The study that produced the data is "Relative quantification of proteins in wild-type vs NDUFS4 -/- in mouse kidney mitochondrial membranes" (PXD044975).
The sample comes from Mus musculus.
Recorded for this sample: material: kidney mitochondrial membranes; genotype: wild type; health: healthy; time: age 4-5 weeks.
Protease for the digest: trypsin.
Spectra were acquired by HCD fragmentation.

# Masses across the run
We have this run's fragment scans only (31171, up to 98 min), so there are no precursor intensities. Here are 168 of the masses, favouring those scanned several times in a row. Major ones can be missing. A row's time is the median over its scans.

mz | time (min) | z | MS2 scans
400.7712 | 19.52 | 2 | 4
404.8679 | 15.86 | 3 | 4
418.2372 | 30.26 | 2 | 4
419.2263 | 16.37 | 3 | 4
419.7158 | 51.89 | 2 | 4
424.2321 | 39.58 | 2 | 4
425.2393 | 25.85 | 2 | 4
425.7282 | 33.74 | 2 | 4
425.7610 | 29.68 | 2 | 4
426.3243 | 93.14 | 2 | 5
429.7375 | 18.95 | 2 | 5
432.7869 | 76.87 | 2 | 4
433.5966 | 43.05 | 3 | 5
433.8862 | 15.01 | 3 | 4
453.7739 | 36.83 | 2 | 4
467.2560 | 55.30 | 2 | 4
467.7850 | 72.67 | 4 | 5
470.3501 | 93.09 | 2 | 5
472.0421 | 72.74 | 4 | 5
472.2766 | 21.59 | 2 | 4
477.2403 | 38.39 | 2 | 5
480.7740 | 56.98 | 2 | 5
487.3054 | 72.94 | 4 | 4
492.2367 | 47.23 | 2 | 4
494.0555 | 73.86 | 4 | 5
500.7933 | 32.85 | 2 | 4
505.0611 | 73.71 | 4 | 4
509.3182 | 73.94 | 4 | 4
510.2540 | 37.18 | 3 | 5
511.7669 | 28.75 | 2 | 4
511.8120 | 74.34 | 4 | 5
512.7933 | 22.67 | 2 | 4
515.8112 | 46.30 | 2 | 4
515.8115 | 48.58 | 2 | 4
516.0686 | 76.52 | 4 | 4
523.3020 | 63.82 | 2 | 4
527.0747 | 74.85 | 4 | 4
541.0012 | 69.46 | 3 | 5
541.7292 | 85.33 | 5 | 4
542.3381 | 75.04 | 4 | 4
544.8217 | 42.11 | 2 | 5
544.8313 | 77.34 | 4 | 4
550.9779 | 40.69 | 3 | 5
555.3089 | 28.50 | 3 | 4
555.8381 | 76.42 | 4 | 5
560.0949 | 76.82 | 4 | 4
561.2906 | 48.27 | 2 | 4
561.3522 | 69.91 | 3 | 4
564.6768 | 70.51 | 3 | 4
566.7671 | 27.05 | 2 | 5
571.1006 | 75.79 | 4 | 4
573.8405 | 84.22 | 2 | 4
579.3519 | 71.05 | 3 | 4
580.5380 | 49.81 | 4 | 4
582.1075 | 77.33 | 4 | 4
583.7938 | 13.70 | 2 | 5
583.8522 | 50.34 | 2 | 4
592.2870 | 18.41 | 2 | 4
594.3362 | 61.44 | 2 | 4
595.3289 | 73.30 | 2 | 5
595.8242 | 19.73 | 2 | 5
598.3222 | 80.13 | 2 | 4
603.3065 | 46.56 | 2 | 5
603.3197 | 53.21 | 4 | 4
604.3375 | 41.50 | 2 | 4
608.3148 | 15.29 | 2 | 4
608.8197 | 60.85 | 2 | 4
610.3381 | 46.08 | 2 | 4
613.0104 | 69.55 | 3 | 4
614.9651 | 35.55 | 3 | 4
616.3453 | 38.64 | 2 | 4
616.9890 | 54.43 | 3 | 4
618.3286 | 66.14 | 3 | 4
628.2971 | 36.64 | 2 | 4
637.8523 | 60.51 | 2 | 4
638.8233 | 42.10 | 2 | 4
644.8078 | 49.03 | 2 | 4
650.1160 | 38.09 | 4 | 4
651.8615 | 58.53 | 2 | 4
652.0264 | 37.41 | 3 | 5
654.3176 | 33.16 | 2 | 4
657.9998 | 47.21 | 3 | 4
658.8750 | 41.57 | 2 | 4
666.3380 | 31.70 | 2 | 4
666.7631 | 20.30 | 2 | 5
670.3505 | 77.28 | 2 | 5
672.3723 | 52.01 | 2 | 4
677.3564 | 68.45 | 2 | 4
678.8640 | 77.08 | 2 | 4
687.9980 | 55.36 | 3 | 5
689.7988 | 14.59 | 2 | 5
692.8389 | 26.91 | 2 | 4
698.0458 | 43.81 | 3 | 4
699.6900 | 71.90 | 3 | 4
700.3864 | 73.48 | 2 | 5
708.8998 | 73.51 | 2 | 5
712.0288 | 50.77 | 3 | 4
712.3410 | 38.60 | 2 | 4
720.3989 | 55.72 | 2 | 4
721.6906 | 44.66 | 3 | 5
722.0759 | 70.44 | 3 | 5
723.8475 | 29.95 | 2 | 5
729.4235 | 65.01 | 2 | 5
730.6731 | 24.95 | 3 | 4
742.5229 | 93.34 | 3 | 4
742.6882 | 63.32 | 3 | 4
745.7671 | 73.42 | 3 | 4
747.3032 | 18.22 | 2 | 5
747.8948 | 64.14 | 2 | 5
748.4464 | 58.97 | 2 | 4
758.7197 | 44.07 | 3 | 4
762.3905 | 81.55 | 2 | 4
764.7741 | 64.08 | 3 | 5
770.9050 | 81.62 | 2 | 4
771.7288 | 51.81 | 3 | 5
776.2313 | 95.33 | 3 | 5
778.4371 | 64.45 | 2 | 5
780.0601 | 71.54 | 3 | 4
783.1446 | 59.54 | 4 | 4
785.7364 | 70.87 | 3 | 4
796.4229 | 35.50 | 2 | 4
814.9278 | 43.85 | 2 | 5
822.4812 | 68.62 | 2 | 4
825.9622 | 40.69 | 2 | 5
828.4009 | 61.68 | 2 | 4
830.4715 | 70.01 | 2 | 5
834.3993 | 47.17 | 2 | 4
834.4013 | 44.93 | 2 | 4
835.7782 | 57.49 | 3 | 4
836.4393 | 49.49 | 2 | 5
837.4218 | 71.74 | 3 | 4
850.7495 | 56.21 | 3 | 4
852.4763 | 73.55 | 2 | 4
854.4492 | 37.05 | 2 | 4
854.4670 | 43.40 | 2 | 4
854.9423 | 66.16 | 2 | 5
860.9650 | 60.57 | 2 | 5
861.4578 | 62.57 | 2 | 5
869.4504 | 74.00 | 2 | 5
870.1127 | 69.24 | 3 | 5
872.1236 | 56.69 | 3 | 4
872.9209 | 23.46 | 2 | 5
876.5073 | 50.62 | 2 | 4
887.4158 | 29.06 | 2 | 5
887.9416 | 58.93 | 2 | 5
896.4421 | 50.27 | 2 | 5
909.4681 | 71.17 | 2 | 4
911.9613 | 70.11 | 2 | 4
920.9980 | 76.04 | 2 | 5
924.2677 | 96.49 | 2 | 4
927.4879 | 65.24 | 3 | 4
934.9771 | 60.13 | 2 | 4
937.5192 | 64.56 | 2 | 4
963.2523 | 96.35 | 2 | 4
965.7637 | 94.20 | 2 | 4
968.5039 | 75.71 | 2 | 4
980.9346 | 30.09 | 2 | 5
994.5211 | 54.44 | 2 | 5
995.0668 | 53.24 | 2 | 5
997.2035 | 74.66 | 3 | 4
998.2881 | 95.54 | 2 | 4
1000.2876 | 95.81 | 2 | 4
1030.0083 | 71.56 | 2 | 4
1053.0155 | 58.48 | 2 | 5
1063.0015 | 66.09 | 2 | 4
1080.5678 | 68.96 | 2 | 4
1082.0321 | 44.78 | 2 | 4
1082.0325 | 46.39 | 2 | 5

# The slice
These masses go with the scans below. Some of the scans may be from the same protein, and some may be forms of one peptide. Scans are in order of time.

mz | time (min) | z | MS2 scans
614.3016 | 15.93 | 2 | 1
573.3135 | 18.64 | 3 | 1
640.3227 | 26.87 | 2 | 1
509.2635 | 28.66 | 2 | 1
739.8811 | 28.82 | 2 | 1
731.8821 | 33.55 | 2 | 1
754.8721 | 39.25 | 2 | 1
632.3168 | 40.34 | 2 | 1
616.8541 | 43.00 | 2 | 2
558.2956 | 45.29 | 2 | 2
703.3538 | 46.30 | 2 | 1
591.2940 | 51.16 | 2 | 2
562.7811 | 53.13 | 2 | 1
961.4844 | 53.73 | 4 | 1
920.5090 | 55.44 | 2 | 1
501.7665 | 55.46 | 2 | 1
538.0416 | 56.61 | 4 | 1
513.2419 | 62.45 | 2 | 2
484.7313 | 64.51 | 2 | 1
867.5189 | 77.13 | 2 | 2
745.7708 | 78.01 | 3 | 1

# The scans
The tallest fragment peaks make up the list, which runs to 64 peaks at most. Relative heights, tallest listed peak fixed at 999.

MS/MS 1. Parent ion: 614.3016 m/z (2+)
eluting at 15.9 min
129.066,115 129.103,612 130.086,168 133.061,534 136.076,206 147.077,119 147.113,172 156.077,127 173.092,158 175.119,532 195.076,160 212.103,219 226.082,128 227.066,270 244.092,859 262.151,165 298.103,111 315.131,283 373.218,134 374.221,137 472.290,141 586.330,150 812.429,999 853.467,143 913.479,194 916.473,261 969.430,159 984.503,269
Peak identities: 173.09 int. AT; 175.12 y1; 212.10 int. NP; 226.08 b2-H2O; 227.07 b2-NH3; 244.09 b2; 298.10 b3-NH3; 315.13 b3; 472.29 y4; 586.33 y5; 812.43 y7; 913.48 y8; 984.50 y9
Peptide: DQATPENPTVR
How sure: confident, 99%
Source protein: DnaJ heat shock protein family (Hsp40) member C13 (Dnajc13, D4AFX7)

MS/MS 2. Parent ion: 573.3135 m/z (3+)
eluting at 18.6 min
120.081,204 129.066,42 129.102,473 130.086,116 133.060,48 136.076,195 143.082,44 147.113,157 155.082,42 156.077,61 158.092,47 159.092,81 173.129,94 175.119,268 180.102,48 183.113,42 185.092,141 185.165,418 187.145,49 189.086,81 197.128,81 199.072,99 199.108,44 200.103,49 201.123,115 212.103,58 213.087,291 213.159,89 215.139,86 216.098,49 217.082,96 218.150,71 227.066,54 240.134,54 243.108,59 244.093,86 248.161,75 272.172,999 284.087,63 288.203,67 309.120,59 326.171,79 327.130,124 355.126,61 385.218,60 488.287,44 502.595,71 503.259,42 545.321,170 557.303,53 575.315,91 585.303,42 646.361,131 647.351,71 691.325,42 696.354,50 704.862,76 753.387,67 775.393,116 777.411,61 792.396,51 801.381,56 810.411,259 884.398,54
Peak identities: 129.10 y1-H2O; 130.09 y1-NH3; 147.11 y1; 185.17 a2; 213.16 b2; 248.16 y2; 326.17 int. LPD; 385.22 y3; 502.60 y13(3+); 585.30 y5; 647.35 y11(2+); 696.35 y12-NH3(2+); 704.86 y12(2+); 753.39 y13(2+); 777.41 b14-H2O(2+); 792.40 y7-H2O; 810.41 y7
Peptide: VLPDINQKPQAEHTK
How sure: confident, 99%
Source protein: Solute carrier family 12 member 3 (Slc12a3, P59158)

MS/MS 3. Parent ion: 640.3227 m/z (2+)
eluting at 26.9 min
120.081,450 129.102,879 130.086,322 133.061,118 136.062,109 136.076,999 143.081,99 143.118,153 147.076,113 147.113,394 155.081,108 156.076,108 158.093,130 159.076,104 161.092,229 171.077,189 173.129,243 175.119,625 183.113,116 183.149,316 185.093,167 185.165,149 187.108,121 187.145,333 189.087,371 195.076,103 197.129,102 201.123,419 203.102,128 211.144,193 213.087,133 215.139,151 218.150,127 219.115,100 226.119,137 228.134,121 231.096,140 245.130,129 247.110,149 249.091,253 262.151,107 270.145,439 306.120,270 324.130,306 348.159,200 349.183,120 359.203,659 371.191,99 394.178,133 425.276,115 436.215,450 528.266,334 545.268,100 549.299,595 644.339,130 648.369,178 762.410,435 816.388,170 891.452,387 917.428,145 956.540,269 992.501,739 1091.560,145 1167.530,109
Peak identities: 158.09 y1-NH3; 161.09 a2; 171.08 b2-H2O; 175.12 y1; 189.09 b2; 262.15 y2; 270.15 b3-H2O; 349.18 y3; 371.19 b4-H2O; 436.22 y4; 549.30 y5; 648.37 y6; 762.41 y7; 891.45 y8; 992.50 y9; 1091.56 y10
Peptide: TSVTENVLSSSR
How sure: probable, 90%
Source protein: Glycerol-3-phosphate acyltransferase 1, mitochondrial (Gpam, Q61586)

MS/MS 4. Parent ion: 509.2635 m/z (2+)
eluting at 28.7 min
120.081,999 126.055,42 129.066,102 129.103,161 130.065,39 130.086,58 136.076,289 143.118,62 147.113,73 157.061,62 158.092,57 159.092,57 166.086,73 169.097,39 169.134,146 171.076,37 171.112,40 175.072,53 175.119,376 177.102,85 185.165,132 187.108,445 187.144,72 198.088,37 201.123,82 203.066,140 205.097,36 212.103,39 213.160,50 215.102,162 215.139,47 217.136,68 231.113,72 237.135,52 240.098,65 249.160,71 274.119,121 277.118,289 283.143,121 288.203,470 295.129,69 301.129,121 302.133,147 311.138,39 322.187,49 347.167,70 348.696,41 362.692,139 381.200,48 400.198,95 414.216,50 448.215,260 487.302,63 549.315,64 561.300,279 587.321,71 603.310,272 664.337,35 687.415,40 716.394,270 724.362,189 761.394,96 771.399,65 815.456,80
Peak identities: 158.09 y1-NH3; 175.07 a2; 175.12 y1; 203.07 b2; 288.20 y2; 302.13 b3; 603.31 y5; 716.39 y6; 815.46 y7
Peptide: SDVIAEDLR
How sure: confident, 99%
Source protein: Solute carrier family 12 member 3 (Slc12a3, P59158)

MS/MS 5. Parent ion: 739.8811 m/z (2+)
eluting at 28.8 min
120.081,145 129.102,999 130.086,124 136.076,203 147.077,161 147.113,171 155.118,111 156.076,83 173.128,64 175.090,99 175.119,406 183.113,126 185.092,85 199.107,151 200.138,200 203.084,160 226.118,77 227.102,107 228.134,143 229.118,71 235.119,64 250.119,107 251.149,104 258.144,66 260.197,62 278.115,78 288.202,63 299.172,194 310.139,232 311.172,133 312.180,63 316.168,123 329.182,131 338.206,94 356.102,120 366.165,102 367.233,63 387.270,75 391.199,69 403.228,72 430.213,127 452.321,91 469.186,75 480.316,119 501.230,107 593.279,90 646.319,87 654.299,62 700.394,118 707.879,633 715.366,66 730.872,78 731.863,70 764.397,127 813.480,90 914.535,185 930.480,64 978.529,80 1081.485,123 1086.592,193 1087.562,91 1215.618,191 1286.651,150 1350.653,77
Peak identities: 175.12 y1; 183.11 b2-NH3; 200.14 b2; 288.20 y2; 311.17 b3-H2O; 329.18 b3; 387.27 y3; 501.23 b5; 646.32 y5-NH3; 700.39 y6-CH4SO; 707.88 precursor-CH4SO(2+); 715.37 b7; 730.87 precursor-H2O(2+); 764.40 y6; 813.48 y7-CH4SO; 914.54 y8-CH4SO; 978.53 y8; 1215.62 y11-CH4SO; 1286.65 y12-CH4SO; 1350.65 y12
Peptide: KAEGDTLTM(ox)EVLR
How sure: confident, 99%
Source protein: Solute carrier family 22 member 12 (Slc22a12, Q8CFZ5)

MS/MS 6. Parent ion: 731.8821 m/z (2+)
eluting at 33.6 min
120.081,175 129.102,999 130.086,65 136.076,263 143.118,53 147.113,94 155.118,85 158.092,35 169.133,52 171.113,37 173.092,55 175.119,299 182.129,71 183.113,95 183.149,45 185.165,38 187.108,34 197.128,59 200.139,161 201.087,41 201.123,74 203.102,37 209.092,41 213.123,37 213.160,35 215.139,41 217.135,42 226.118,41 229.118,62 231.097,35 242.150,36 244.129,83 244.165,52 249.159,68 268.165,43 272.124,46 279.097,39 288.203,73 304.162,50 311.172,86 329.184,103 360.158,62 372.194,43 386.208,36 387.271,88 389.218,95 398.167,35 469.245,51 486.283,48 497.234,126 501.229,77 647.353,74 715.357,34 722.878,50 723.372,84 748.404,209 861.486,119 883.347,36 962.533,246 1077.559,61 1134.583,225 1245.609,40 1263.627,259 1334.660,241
Compared with scan 5, this peptide measures about 16.00 Da lighter. Shared peaks include scan 5's b2, b3, b5, b7, y1, y2 and y3. Shifted by that mass: scan 5's y6 to 748.40, y8 to 962.53, y12 to 1334.66.
Peak identities: 158.09 y1-NH3; 173.09 int. AE-CO; 175.12 y1; 182.13 b2-H2O; 183.11 b2-NH3; 185.17 int. VL-CO; 197.13 int. TL-H2O; 200.14 b2; 201.09 int. AE; 201.12 int. EV-CO; 213.16 int. VL; 215.14 int. TL; 229.12 int. EV; 288.20 y2; 311.17 b3-H2O; 329.18 b3; 360.16 int. MEV; 386.21 b4; 387.27 y3; 501.23 b5; 647.35 y5; 715.36 b7; 722.88 precursor-H2O(2+); 723.37 precursor-NH3(2+); 748.40 y6; 861.49 y7; 962.53 y8; 1077.56 y9; 1134.58 y10; 1245.61 y11-H2O; 1263.63 y11; 1334.66 y12
Peptide: KAEGDTLTMEVLR
How sure: confident, 99%
Source protein: Solute carrier family 22 member 12 (Slc22a12, Q8CFZ5)

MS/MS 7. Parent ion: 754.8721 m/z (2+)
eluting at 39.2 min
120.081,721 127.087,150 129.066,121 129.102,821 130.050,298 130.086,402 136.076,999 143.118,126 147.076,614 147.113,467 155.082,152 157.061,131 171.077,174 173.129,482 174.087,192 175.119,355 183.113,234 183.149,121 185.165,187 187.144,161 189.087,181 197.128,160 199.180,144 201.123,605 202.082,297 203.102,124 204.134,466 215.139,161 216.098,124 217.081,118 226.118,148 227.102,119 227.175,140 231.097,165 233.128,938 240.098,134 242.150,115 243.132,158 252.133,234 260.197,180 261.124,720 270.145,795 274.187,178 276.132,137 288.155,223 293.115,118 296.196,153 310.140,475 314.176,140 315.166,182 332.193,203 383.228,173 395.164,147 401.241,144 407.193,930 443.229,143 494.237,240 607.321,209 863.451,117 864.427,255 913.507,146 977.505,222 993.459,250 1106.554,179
Peak identities: 129.10 y1-H2O; 130.09 y1-NH3; 147.11 y1; 215.14 a2; 243.13 b2; 407.19 y3; 494.24 y4; 607.32 y5; 864.43 y7
Peptide: EISMIAEQLSMEK
How sure: confident, 98%
Source protein: POU domain, class 2, transcription factor 3 (Pou2f3, P31362)

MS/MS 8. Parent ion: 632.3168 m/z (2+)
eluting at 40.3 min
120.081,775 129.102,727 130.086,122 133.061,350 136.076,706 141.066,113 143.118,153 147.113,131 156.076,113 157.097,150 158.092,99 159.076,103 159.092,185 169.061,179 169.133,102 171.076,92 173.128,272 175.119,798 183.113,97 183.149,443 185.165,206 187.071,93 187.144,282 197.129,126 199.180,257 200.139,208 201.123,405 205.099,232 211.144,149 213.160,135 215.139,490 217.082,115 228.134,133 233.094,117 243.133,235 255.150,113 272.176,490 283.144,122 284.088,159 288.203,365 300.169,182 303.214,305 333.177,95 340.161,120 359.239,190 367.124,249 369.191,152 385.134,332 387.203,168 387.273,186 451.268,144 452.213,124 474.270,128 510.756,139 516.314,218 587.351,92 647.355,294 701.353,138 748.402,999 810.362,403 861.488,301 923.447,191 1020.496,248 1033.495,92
Compared with scan 6, the neutral mass is about 199.13 Da lighter. The peaks in common include scan 6's y1, y2, y3, y5, y6 and y7.
Peak identities: 158.09 y1-NH3; 159.08 a2; 169.06 b2-H2O; 175.12 y1; 187.07 b2; 284.09 b3-H2O; 288.20 y2; 385.13 b4-H2O; 387.27 y3; 516.31 y4; 647.36 y5; 748.40 y6; 861.49 y7
Peptide: EGDTLTMEVLR
How sure: confident, 99%
Source protein: Solute carrier family 22 member 12 (Slc22a12, Q8CFZ5)

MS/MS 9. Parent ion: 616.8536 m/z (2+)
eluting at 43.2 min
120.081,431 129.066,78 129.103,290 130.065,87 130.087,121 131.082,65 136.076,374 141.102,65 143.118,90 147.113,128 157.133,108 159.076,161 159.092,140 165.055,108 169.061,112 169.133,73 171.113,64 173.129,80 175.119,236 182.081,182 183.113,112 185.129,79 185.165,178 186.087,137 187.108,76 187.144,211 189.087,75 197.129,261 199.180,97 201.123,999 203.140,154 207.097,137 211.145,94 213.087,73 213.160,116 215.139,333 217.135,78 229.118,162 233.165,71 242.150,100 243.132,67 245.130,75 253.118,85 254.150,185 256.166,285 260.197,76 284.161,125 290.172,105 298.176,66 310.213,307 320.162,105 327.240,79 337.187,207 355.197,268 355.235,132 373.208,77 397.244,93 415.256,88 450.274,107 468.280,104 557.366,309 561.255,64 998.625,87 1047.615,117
Peak identities: -
Peptide: no peptide assigned

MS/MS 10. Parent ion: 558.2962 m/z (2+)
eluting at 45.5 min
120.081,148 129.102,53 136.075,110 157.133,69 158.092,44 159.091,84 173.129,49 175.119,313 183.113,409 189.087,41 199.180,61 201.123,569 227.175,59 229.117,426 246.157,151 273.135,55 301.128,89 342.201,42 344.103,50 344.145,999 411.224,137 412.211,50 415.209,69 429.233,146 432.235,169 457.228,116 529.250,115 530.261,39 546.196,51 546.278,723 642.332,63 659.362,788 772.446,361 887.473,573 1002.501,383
Peak identities: 158.09 y1-NH3; 159.09 Imm-W; 175.12 y1; 199.18 int. LI-CO; 201.12 a2; 227.18 int. LI; 229.12 b2; 246.16 y2; 273.14 int. NW-CO; 301.13 int. NW; 342.20 int. DLI; 344.15 b3; 415.21 y3-NH3; 429.23 a4; 432.24 y3; 457.23 b4; 529.25 y4-NH3; 546.28 y4; 642.33 y5-NH3; 659.36 y5; 772.45 y6; 887.47 y7; 1002.50 y8
Peptide: LDDLINWAR
How sure: confident, 99%
Source protein: NADH dehydrogenase [ubiquinone] iron-sulfur protein 7, mitochondrial (Ndufs7, Q9DC70)

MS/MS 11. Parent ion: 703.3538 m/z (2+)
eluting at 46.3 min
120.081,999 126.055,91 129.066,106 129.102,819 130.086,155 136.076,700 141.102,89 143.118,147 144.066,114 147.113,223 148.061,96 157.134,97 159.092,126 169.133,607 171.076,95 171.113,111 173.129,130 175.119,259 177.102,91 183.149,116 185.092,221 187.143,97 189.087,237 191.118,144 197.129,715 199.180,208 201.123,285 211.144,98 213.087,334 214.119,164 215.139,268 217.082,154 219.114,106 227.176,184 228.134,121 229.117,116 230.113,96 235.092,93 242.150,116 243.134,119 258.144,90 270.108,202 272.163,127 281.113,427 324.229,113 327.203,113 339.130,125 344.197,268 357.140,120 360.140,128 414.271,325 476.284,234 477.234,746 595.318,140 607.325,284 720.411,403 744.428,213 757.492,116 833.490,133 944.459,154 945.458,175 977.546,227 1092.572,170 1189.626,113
Peak identities: 189.09 a2; 217.08 b2; 476.28 y4; 595.32 y11(2+); 607.33 y5; 720.41 y6; 833.49 y7; 977.55 y9; 1092.57 y10; 1189.63 y11
Peptide: DTPDGSILMSTRL
How sure: probable, 90%
Source protein: Solute carrier family 22 member 12 (Slc22a12, Q8CFZ5)

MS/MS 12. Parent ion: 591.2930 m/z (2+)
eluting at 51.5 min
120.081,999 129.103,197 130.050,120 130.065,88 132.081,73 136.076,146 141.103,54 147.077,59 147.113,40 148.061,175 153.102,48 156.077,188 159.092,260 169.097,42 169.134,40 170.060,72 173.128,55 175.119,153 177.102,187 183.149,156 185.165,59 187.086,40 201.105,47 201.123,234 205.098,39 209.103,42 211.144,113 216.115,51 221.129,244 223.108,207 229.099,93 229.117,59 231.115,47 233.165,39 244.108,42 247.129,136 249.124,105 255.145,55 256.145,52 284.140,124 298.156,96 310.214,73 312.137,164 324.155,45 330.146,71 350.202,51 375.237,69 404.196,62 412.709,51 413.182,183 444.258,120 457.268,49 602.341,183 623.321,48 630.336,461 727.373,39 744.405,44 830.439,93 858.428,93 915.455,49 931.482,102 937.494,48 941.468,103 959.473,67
Peak identities: 120.08 Imm-F; 159.09 Imm-W; 205.10 y2-H2O; 223.11 y2; 312.14 int. PMT-H2O; 324.16 y3; 330.15 int. PMT; 444.26 b4; 602.34 a5; 630.34 b5; 830.44 a7; 858.43 b7; 931.48 a8; 941.47 b8-H2O; 959.47 b8
Peptide: RSSLWPMTFG
How sure: possible, 60%
Source protein: NADH dehydrogenase [ubiquinone] iron-sulfur protein 7, mitochondrial (Ndufs7, Q9DC70), if the peptide is right

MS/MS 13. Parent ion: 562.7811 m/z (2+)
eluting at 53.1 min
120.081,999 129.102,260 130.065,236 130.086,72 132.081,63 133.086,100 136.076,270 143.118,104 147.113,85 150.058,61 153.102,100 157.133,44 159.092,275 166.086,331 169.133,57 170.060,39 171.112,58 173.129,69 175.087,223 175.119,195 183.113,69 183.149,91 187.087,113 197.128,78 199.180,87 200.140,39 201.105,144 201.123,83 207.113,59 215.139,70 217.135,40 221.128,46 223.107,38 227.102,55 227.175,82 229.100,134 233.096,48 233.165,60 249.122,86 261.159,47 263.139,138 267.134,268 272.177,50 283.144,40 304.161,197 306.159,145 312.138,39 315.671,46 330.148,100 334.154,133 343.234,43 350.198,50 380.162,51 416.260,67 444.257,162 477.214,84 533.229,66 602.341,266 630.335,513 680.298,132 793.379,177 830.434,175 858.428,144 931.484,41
Peak identities: 120.08 Imm-F; 159.09 Imm-W; 166.09 y1; 249.12 y2-H2O; 267.13 y2; 312.14 int. PMT-H2O; 315.67 b5(2+); 330.15 int. PMT; 380.16 y3-H2O; 416.26 a4; 444.26 b4; 477.21 y4-H2O; 602.34 a5; 630.34 b5; 830.43 a7; 858.43 b7
Peptide: RSSLWPMTF
How sure: probable, 95%
Source protein: NADH dehydrogenase [ubiquinone] iron-sulfur protein 7, mitochondrial (Ndufs7, Q9DC70)

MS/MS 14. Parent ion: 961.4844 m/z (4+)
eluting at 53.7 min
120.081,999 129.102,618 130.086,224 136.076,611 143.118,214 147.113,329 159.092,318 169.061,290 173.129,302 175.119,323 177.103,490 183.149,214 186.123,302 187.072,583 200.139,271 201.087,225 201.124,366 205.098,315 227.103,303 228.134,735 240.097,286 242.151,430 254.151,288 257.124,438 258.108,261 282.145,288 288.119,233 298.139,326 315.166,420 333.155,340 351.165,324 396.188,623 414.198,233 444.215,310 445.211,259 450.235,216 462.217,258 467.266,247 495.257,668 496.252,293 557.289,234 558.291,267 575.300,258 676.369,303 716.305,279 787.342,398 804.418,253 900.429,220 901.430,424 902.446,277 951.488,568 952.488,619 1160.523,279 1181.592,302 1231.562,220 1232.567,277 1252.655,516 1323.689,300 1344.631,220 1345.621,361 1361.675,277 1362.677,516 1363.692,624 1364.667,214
Peak identities: 120.08 Imm-F; 129.10 y1-H2O; 130.09 y1-NH3; 147.11 y1; 169.06 b2-H2O; 187.07 b2; 282.15 b3-H2O; 288.12 int. SEA; 298.14 int. PEA; 396.19 b4-H2O; 414.20 b4; 495.26 b5-H2O; 676.37 y6; 804.42 y7; 951.49 y8; 952.49 y8 13C; 1181.59 y32(3+); 1252.66 y11; 1323.69 y12; 1362.68 b13-H2O; 1363.69 b13-H2O 13C
Peptide: EGLNVSEALQTHTTPEALIQEEQASTIFQSEQGKK via the M+1 peak
How sure: probable, 85%
Source protein: Solute carrier family 12 member 3 (Slc12a3, P59158)

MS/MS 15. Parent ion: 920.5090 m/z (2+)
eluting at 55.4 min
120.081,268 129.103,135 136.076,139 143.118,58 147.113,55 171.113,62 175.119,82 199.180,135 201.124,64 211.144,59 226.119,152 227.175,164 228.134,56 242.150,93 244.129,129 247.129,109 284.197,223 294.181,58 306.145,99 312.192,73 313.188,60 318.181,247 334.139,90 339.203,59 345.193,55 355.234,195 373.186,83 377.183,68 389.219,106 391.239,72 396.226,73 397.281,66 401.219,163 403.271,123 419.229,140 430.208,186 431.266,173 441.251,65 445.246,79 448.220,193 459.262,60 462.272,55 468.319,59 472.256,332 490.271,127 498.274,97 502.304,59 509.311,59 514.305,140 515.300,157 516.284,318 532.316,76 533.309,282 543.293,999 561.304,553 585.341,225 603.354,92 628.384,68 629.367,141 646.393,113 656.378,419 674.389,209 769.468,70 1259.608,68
Peak identities: 175.12 y1; 199.18 a2; 227.18 b2; 355.23 b3; 468.32 b4; 1259.61 y10
Peptide: IIQLLVQEEDLEEIR
How sure: probable, 90%
Source protein: 3 beta-hydroxysteroid dehydrogenase/Delta 5-->4-isomerase type 2 (Hsd3b2, P26149)

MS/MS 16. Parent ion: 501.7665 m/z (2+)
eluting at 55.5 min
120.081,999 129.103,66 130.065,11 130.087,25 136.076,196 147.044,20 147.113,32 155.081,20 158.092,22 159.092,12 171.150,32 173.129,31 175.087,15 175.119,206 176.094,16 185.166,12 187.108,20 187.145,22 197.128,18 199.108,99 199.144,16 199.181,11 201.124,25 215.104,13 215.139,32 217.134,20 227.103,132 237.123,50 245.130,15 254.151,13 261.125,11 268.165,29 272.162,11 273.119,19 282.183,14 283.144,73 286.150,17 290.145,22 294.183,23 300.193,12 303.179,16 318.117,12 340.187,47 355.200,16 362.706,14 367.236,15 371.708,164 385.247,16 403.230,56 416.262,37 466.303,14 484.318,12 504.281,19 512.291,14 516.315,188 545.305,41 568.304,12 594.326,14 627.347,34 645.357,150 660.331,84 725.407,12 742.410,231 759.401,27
Peak identities: 120.08 Imm-F; 158.09 y1-NH3; 175.12 y1; 199.11 int. PE-CO; 217.13 int. FP-CO; 227.10 int. PE; 245.13 int. FP; 261.13 b2; 273.12 y2-NH3; 290.15 y2; 340.19 int. PEL; 362.71 y6-H2O(2+); 371.71 y6(2+); 403.23 y3; 516.32 y4; 627.35 y5-H2O; 645.36 y5; 742.41 y6
Peptide: (ac)-AFPELLDR
How sure: confident, 99%
Source protein: Solute carrier family 22 member 12 (Slc22a12, Q8CFZ5)

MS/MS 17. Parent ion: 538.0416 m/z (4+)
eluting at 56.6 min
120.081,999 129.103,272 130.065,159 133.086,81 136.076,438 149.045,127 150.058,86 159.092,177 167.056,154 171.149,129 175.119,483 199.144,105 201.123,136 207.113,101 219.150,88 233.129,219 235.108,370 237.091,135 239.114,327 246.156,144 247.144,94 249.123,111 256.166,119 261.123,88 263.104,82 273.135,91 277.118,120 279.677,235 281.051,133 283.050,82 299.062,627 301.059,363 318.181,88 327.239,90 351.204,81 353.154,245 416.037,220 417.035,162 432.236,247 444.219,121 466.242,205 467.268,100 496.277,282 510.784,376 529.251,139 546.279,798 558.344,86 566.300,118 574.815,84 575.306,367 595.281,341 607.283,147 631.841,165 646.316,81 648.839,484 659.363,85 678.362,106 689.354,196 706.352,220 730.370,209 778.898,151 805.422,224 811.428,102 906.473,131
Compared with scan 10, the neutral mass is about 1033.56 Da heavier. Shared peaks include scan 10's y1, y2, y3, y4 and y5.
Peak identities: 136.08 Imm-Y; 159.09 Imm-W; 175.12 y1; 246.16 y2; 432.24 y3; 444.22 b4; 529.25 y4-NH3; 546.28 y4; 607.28 b5; 631.84 b11(2+); 659.36 y5; 678.36 a6; 689.35 b12(2+); 706.35 b6; 805.42 b7; 906.47 b8
Peptide: SRAEYVVTKLDDLINWAR
How sure: confident, 99%
Source protein: NADH dehydrogenase [ubiquinone] iron-sulfur protein 7, mitochondrial (Ndufs7, Q9DC70)

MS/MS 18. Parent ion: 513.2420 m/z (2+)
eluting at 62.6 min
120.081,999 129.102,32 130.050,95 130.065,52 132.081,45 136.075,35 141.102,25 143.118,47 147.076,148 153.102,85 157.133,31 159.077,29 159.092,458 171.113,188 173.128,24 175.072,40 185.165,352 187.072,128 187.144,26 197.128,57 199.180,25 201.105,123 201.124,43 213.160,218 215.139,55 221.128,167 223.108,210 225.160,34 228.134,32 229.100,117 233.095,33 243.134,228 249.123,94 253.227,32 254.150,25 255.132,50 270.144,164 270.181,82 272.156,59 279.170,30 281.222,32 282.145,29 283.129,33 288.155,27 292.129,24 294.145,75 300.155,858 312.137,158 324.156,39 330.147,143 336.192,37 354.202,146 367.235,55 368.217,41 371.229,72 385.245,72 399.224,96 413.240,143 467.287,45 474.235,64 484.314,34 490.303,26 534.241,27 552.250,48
Peak identities: 120.08 Imm-F; 147.08 a2; 159.09 Imm-W; 175.07 b2; 223.11 y2; 270.14 b3-H2O; 288.16 b3; 312.14 int. PMT-H2O; 324.16 y3; 330.15 int. PMT; 474.24 b4; 534.24 y5-H2O; 552.25 y5
Peptide: SSLWPMTFG
How sure: possible, 60%
Source protein: NADH dehydrogenase [ubiquinone] iron-sulfur protein 7, mitochondrial (Ndufs7, Q9DC70), if the peptide is right

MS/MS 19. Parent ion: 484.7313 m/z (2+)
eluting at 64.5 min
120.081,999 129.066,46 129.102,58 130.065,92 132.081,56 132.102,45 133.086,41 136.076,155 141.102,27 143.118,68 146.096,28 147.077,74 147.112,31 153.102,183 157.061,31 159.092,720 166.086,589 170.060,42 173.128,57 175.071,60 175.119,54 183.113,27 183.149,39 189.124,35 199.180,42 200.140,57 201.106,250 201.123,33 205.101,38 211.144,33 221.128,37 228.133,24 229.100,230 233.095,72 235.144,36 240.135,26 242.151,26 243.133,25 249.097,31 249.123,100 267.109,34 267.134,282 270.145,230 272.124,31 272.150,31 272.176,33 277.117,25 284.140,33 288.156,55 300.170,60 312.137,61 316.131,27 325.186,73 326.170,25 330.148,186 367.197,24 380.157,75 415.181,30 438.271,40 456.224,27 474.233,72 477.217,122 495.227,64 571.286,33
Compared with scan 13, the neutral mass is about 156.10 Da lighter. The peaks in common include that scan's y1 and y2. Moved by the same mass: that scan's b4 to 288.16 (b3 here), b5 to 474.23 (b4 here).
Peak identities: 120.08 Imm-F; 147.08 a2; 157.06 b2-H2O; 159.09 Imm-W; 166.09 y1; 173.13 int. SL-CO; 175.07 b2; 183.11 int. SL-H2O; 201.11 int. PM-CO; 201.12 int. SL; 205.10 int. MT-CO; 229.10 int. PM; 233.10 int. MT; 249.12 y2-H2O; 267.13 y2; 270.15 b3-H2O; 272.18 int. LW-CO; 284.14 int. WP; 288.16 b3; 300.17 int. LW; 312.14 int. PMT-H2O; 330.15 int. PMT; 415.18 int. WPM; 456.22 b4-H2O; 474.23 b4; 477.22 y4-H2O; 495.23 y4; 571.29 b5
Peptide: SSLWPMTF
How sure: confident, 99%
Source protein: NADH dehydrogenase [ubiquinone] iron-sulfur protein 7, mitochondrial (Ndufs7, Q9DC70)

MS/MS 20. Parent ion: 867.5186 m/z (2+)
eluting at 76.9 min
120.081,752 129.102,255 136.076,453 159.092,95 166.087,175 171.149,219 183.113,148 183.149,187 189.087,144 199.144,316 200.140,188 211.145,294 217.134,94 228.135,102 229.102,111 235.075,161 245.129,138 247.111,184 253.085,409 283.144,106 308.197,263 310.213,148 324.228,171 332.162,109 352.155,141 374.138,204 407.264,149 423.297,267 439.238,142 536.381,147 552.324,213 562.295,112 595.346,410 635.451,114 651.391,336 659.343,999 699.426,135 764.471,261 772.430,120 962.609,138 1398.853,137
Peak identities: 171.15 a2; 189.09 y2-CH4SO; 199.14 b2; 235.08 y2-H2O; 253.09 y2; 308.20 int. LPP; 310.21 int. VLP; 324.23 int. PIL; 352.16 y3; 407.26 int. VLPP; 423.30 int. PILV; 439.24 int. LPMP; 536.38 int. PILVL; 552.32 int. PMPIL; 562.30 y5; 595.35 y6-CH4SO; 651.39 int. PMPILV; 659.34 y6; 772.43 y7; 962.61 b9
Peptide: VVLPMPILVLPPIVM(ox)S
How sure: probable, 90%
Source protein: Sideroflexin-5 (Sfxn5, Q925N0)

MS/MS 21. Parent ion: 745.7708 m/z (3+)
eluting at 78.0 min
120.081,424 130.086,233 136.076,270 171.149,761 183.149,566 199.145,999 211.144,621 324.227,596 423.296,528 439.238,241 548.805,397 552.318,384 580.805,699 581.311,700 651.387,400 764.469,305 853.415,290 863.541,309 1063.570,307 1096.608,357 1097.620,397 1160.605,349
Relative to scan 20, this peptide measures about 501.27 Da heavier. Recurring here: that scan's b2. Moved by the same mass: scan 20's y3 to 853.42 (y7 here), y6 to 1160.61 (y10 here).
Peak identities: 130.09 y1-NH3; 171.15 a2; 199.15 b2; 324.23 int. PIL; 423.30 int. PILV; 439.24 int. LPMP; 548.81 y10-CH4SO(2+); 552.32 int. PMPIL; 580.81 y10(2+); 581.31 y10(2+) 13C; 651.39 int. PMPILV; 853.42 y7; 863.54 b8; 1096.61 y10-CH4SO; 1097.62 y10-CH4SO 13C; 1160.61 y10
Peptide: VVLPMPILVLPPIVM(ox)SMLEK
How sure: possible, 50%
Close rivals: VVLPMPILVLPPIVMSM(ox)LEK (unlikely, 35%)
These differ only in where the modification sits.
Source protein: Sideroflexin-5 (Sfxn5, Q925N0)

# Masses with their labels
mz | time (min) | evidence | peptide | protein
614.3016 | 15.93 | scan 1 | DQATPENPTVR | Dnajc13
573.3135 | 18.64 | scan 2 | VLPDINQKPQAEHTK | Slc12a3
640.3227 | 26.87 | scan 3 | TSVTENVLSSSR | Gpam
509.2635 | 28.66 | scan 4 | SDVIAEDLR | Slc12a3
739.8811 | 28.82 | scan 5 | KAEGDTLTM(ox)EVLR | Slc22a12
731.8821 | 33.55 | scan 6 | KAEGDTLTMEVLR | Slc22a12
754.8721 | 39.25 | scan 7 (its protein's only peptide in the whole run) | EISMIAEQLSMEK | Pou2f3 (rests on one peptide)
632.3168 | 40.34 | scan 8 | EGDTLTMEVLR | Slc22a12
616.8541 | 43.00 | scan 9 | not assigned | -
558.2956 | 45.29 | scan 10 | LDDLINWAR | Ndufs7
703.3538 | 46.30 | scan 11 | DTPDGSILMSTRL | Slc22a12
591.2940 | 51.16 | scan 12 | RSSLWPMTFG (uncertain) | Ndufs7, if the peptide is right
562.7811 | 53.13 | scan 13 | RSSLWPMTF | Ndufs7
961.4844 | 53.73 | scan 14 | EGLNVSEALQTHTTPEALIQEEQASTIFQSEQGKK via the M+1 peak | Slc12a3
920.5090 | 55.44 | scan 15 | IIQLLVQEEDLEEIR | Hsd3b2
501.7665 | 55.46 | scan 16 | (ac)-AFPELLDR | Slc22a12
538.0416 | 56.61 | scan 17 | SRAEYVVTKLDDLINWAR | Ndufs7
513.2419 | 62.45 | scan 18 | SSLWPMTFG (uncertain) | Ndufs7, if the peptide is right
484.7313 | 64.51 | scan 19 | SSLWPMTF | Ndufs7
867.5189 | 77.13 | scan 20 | VVLPMPILVLPPIVM(ox)S | Sfxn5
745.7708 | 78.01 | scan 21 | VVLPMPILVLPPIVM(ox)SMLEK (site uncertain) | Sfxn5

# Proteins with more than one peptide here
- Scans 2, 4 and 14: 3 peptides of Solute carrier family 12 member 3 (Slc12a3, P59158). These scans cover residues 708-716, 776-810 and 876-890 of its 1002 residues.
- Scans 5, 6, 8, 11 and 16: 4 peptides of Solute carrier family 22 member 12 (Slc22a12, Q8CFZ5). These scans cover residues 2-9, 309-321 and 541-553 of its 553 residues.
- Scans 10, 13, 17 and 19: 4 peptides of NADH dehydrogenase [ubiquinone] iron-sulfur protein 7, mitochondrial (Ndufs7, Q9DC70). These scans cover residues 69-95 of its 224 residues. Scans 12 and 18 may belong here too.
- Scans 20 and 21: 2 peptides of Sideroflexin-5 (Sfxn5, Q925N0). These scans cover residues 259-278 of its 342 residues.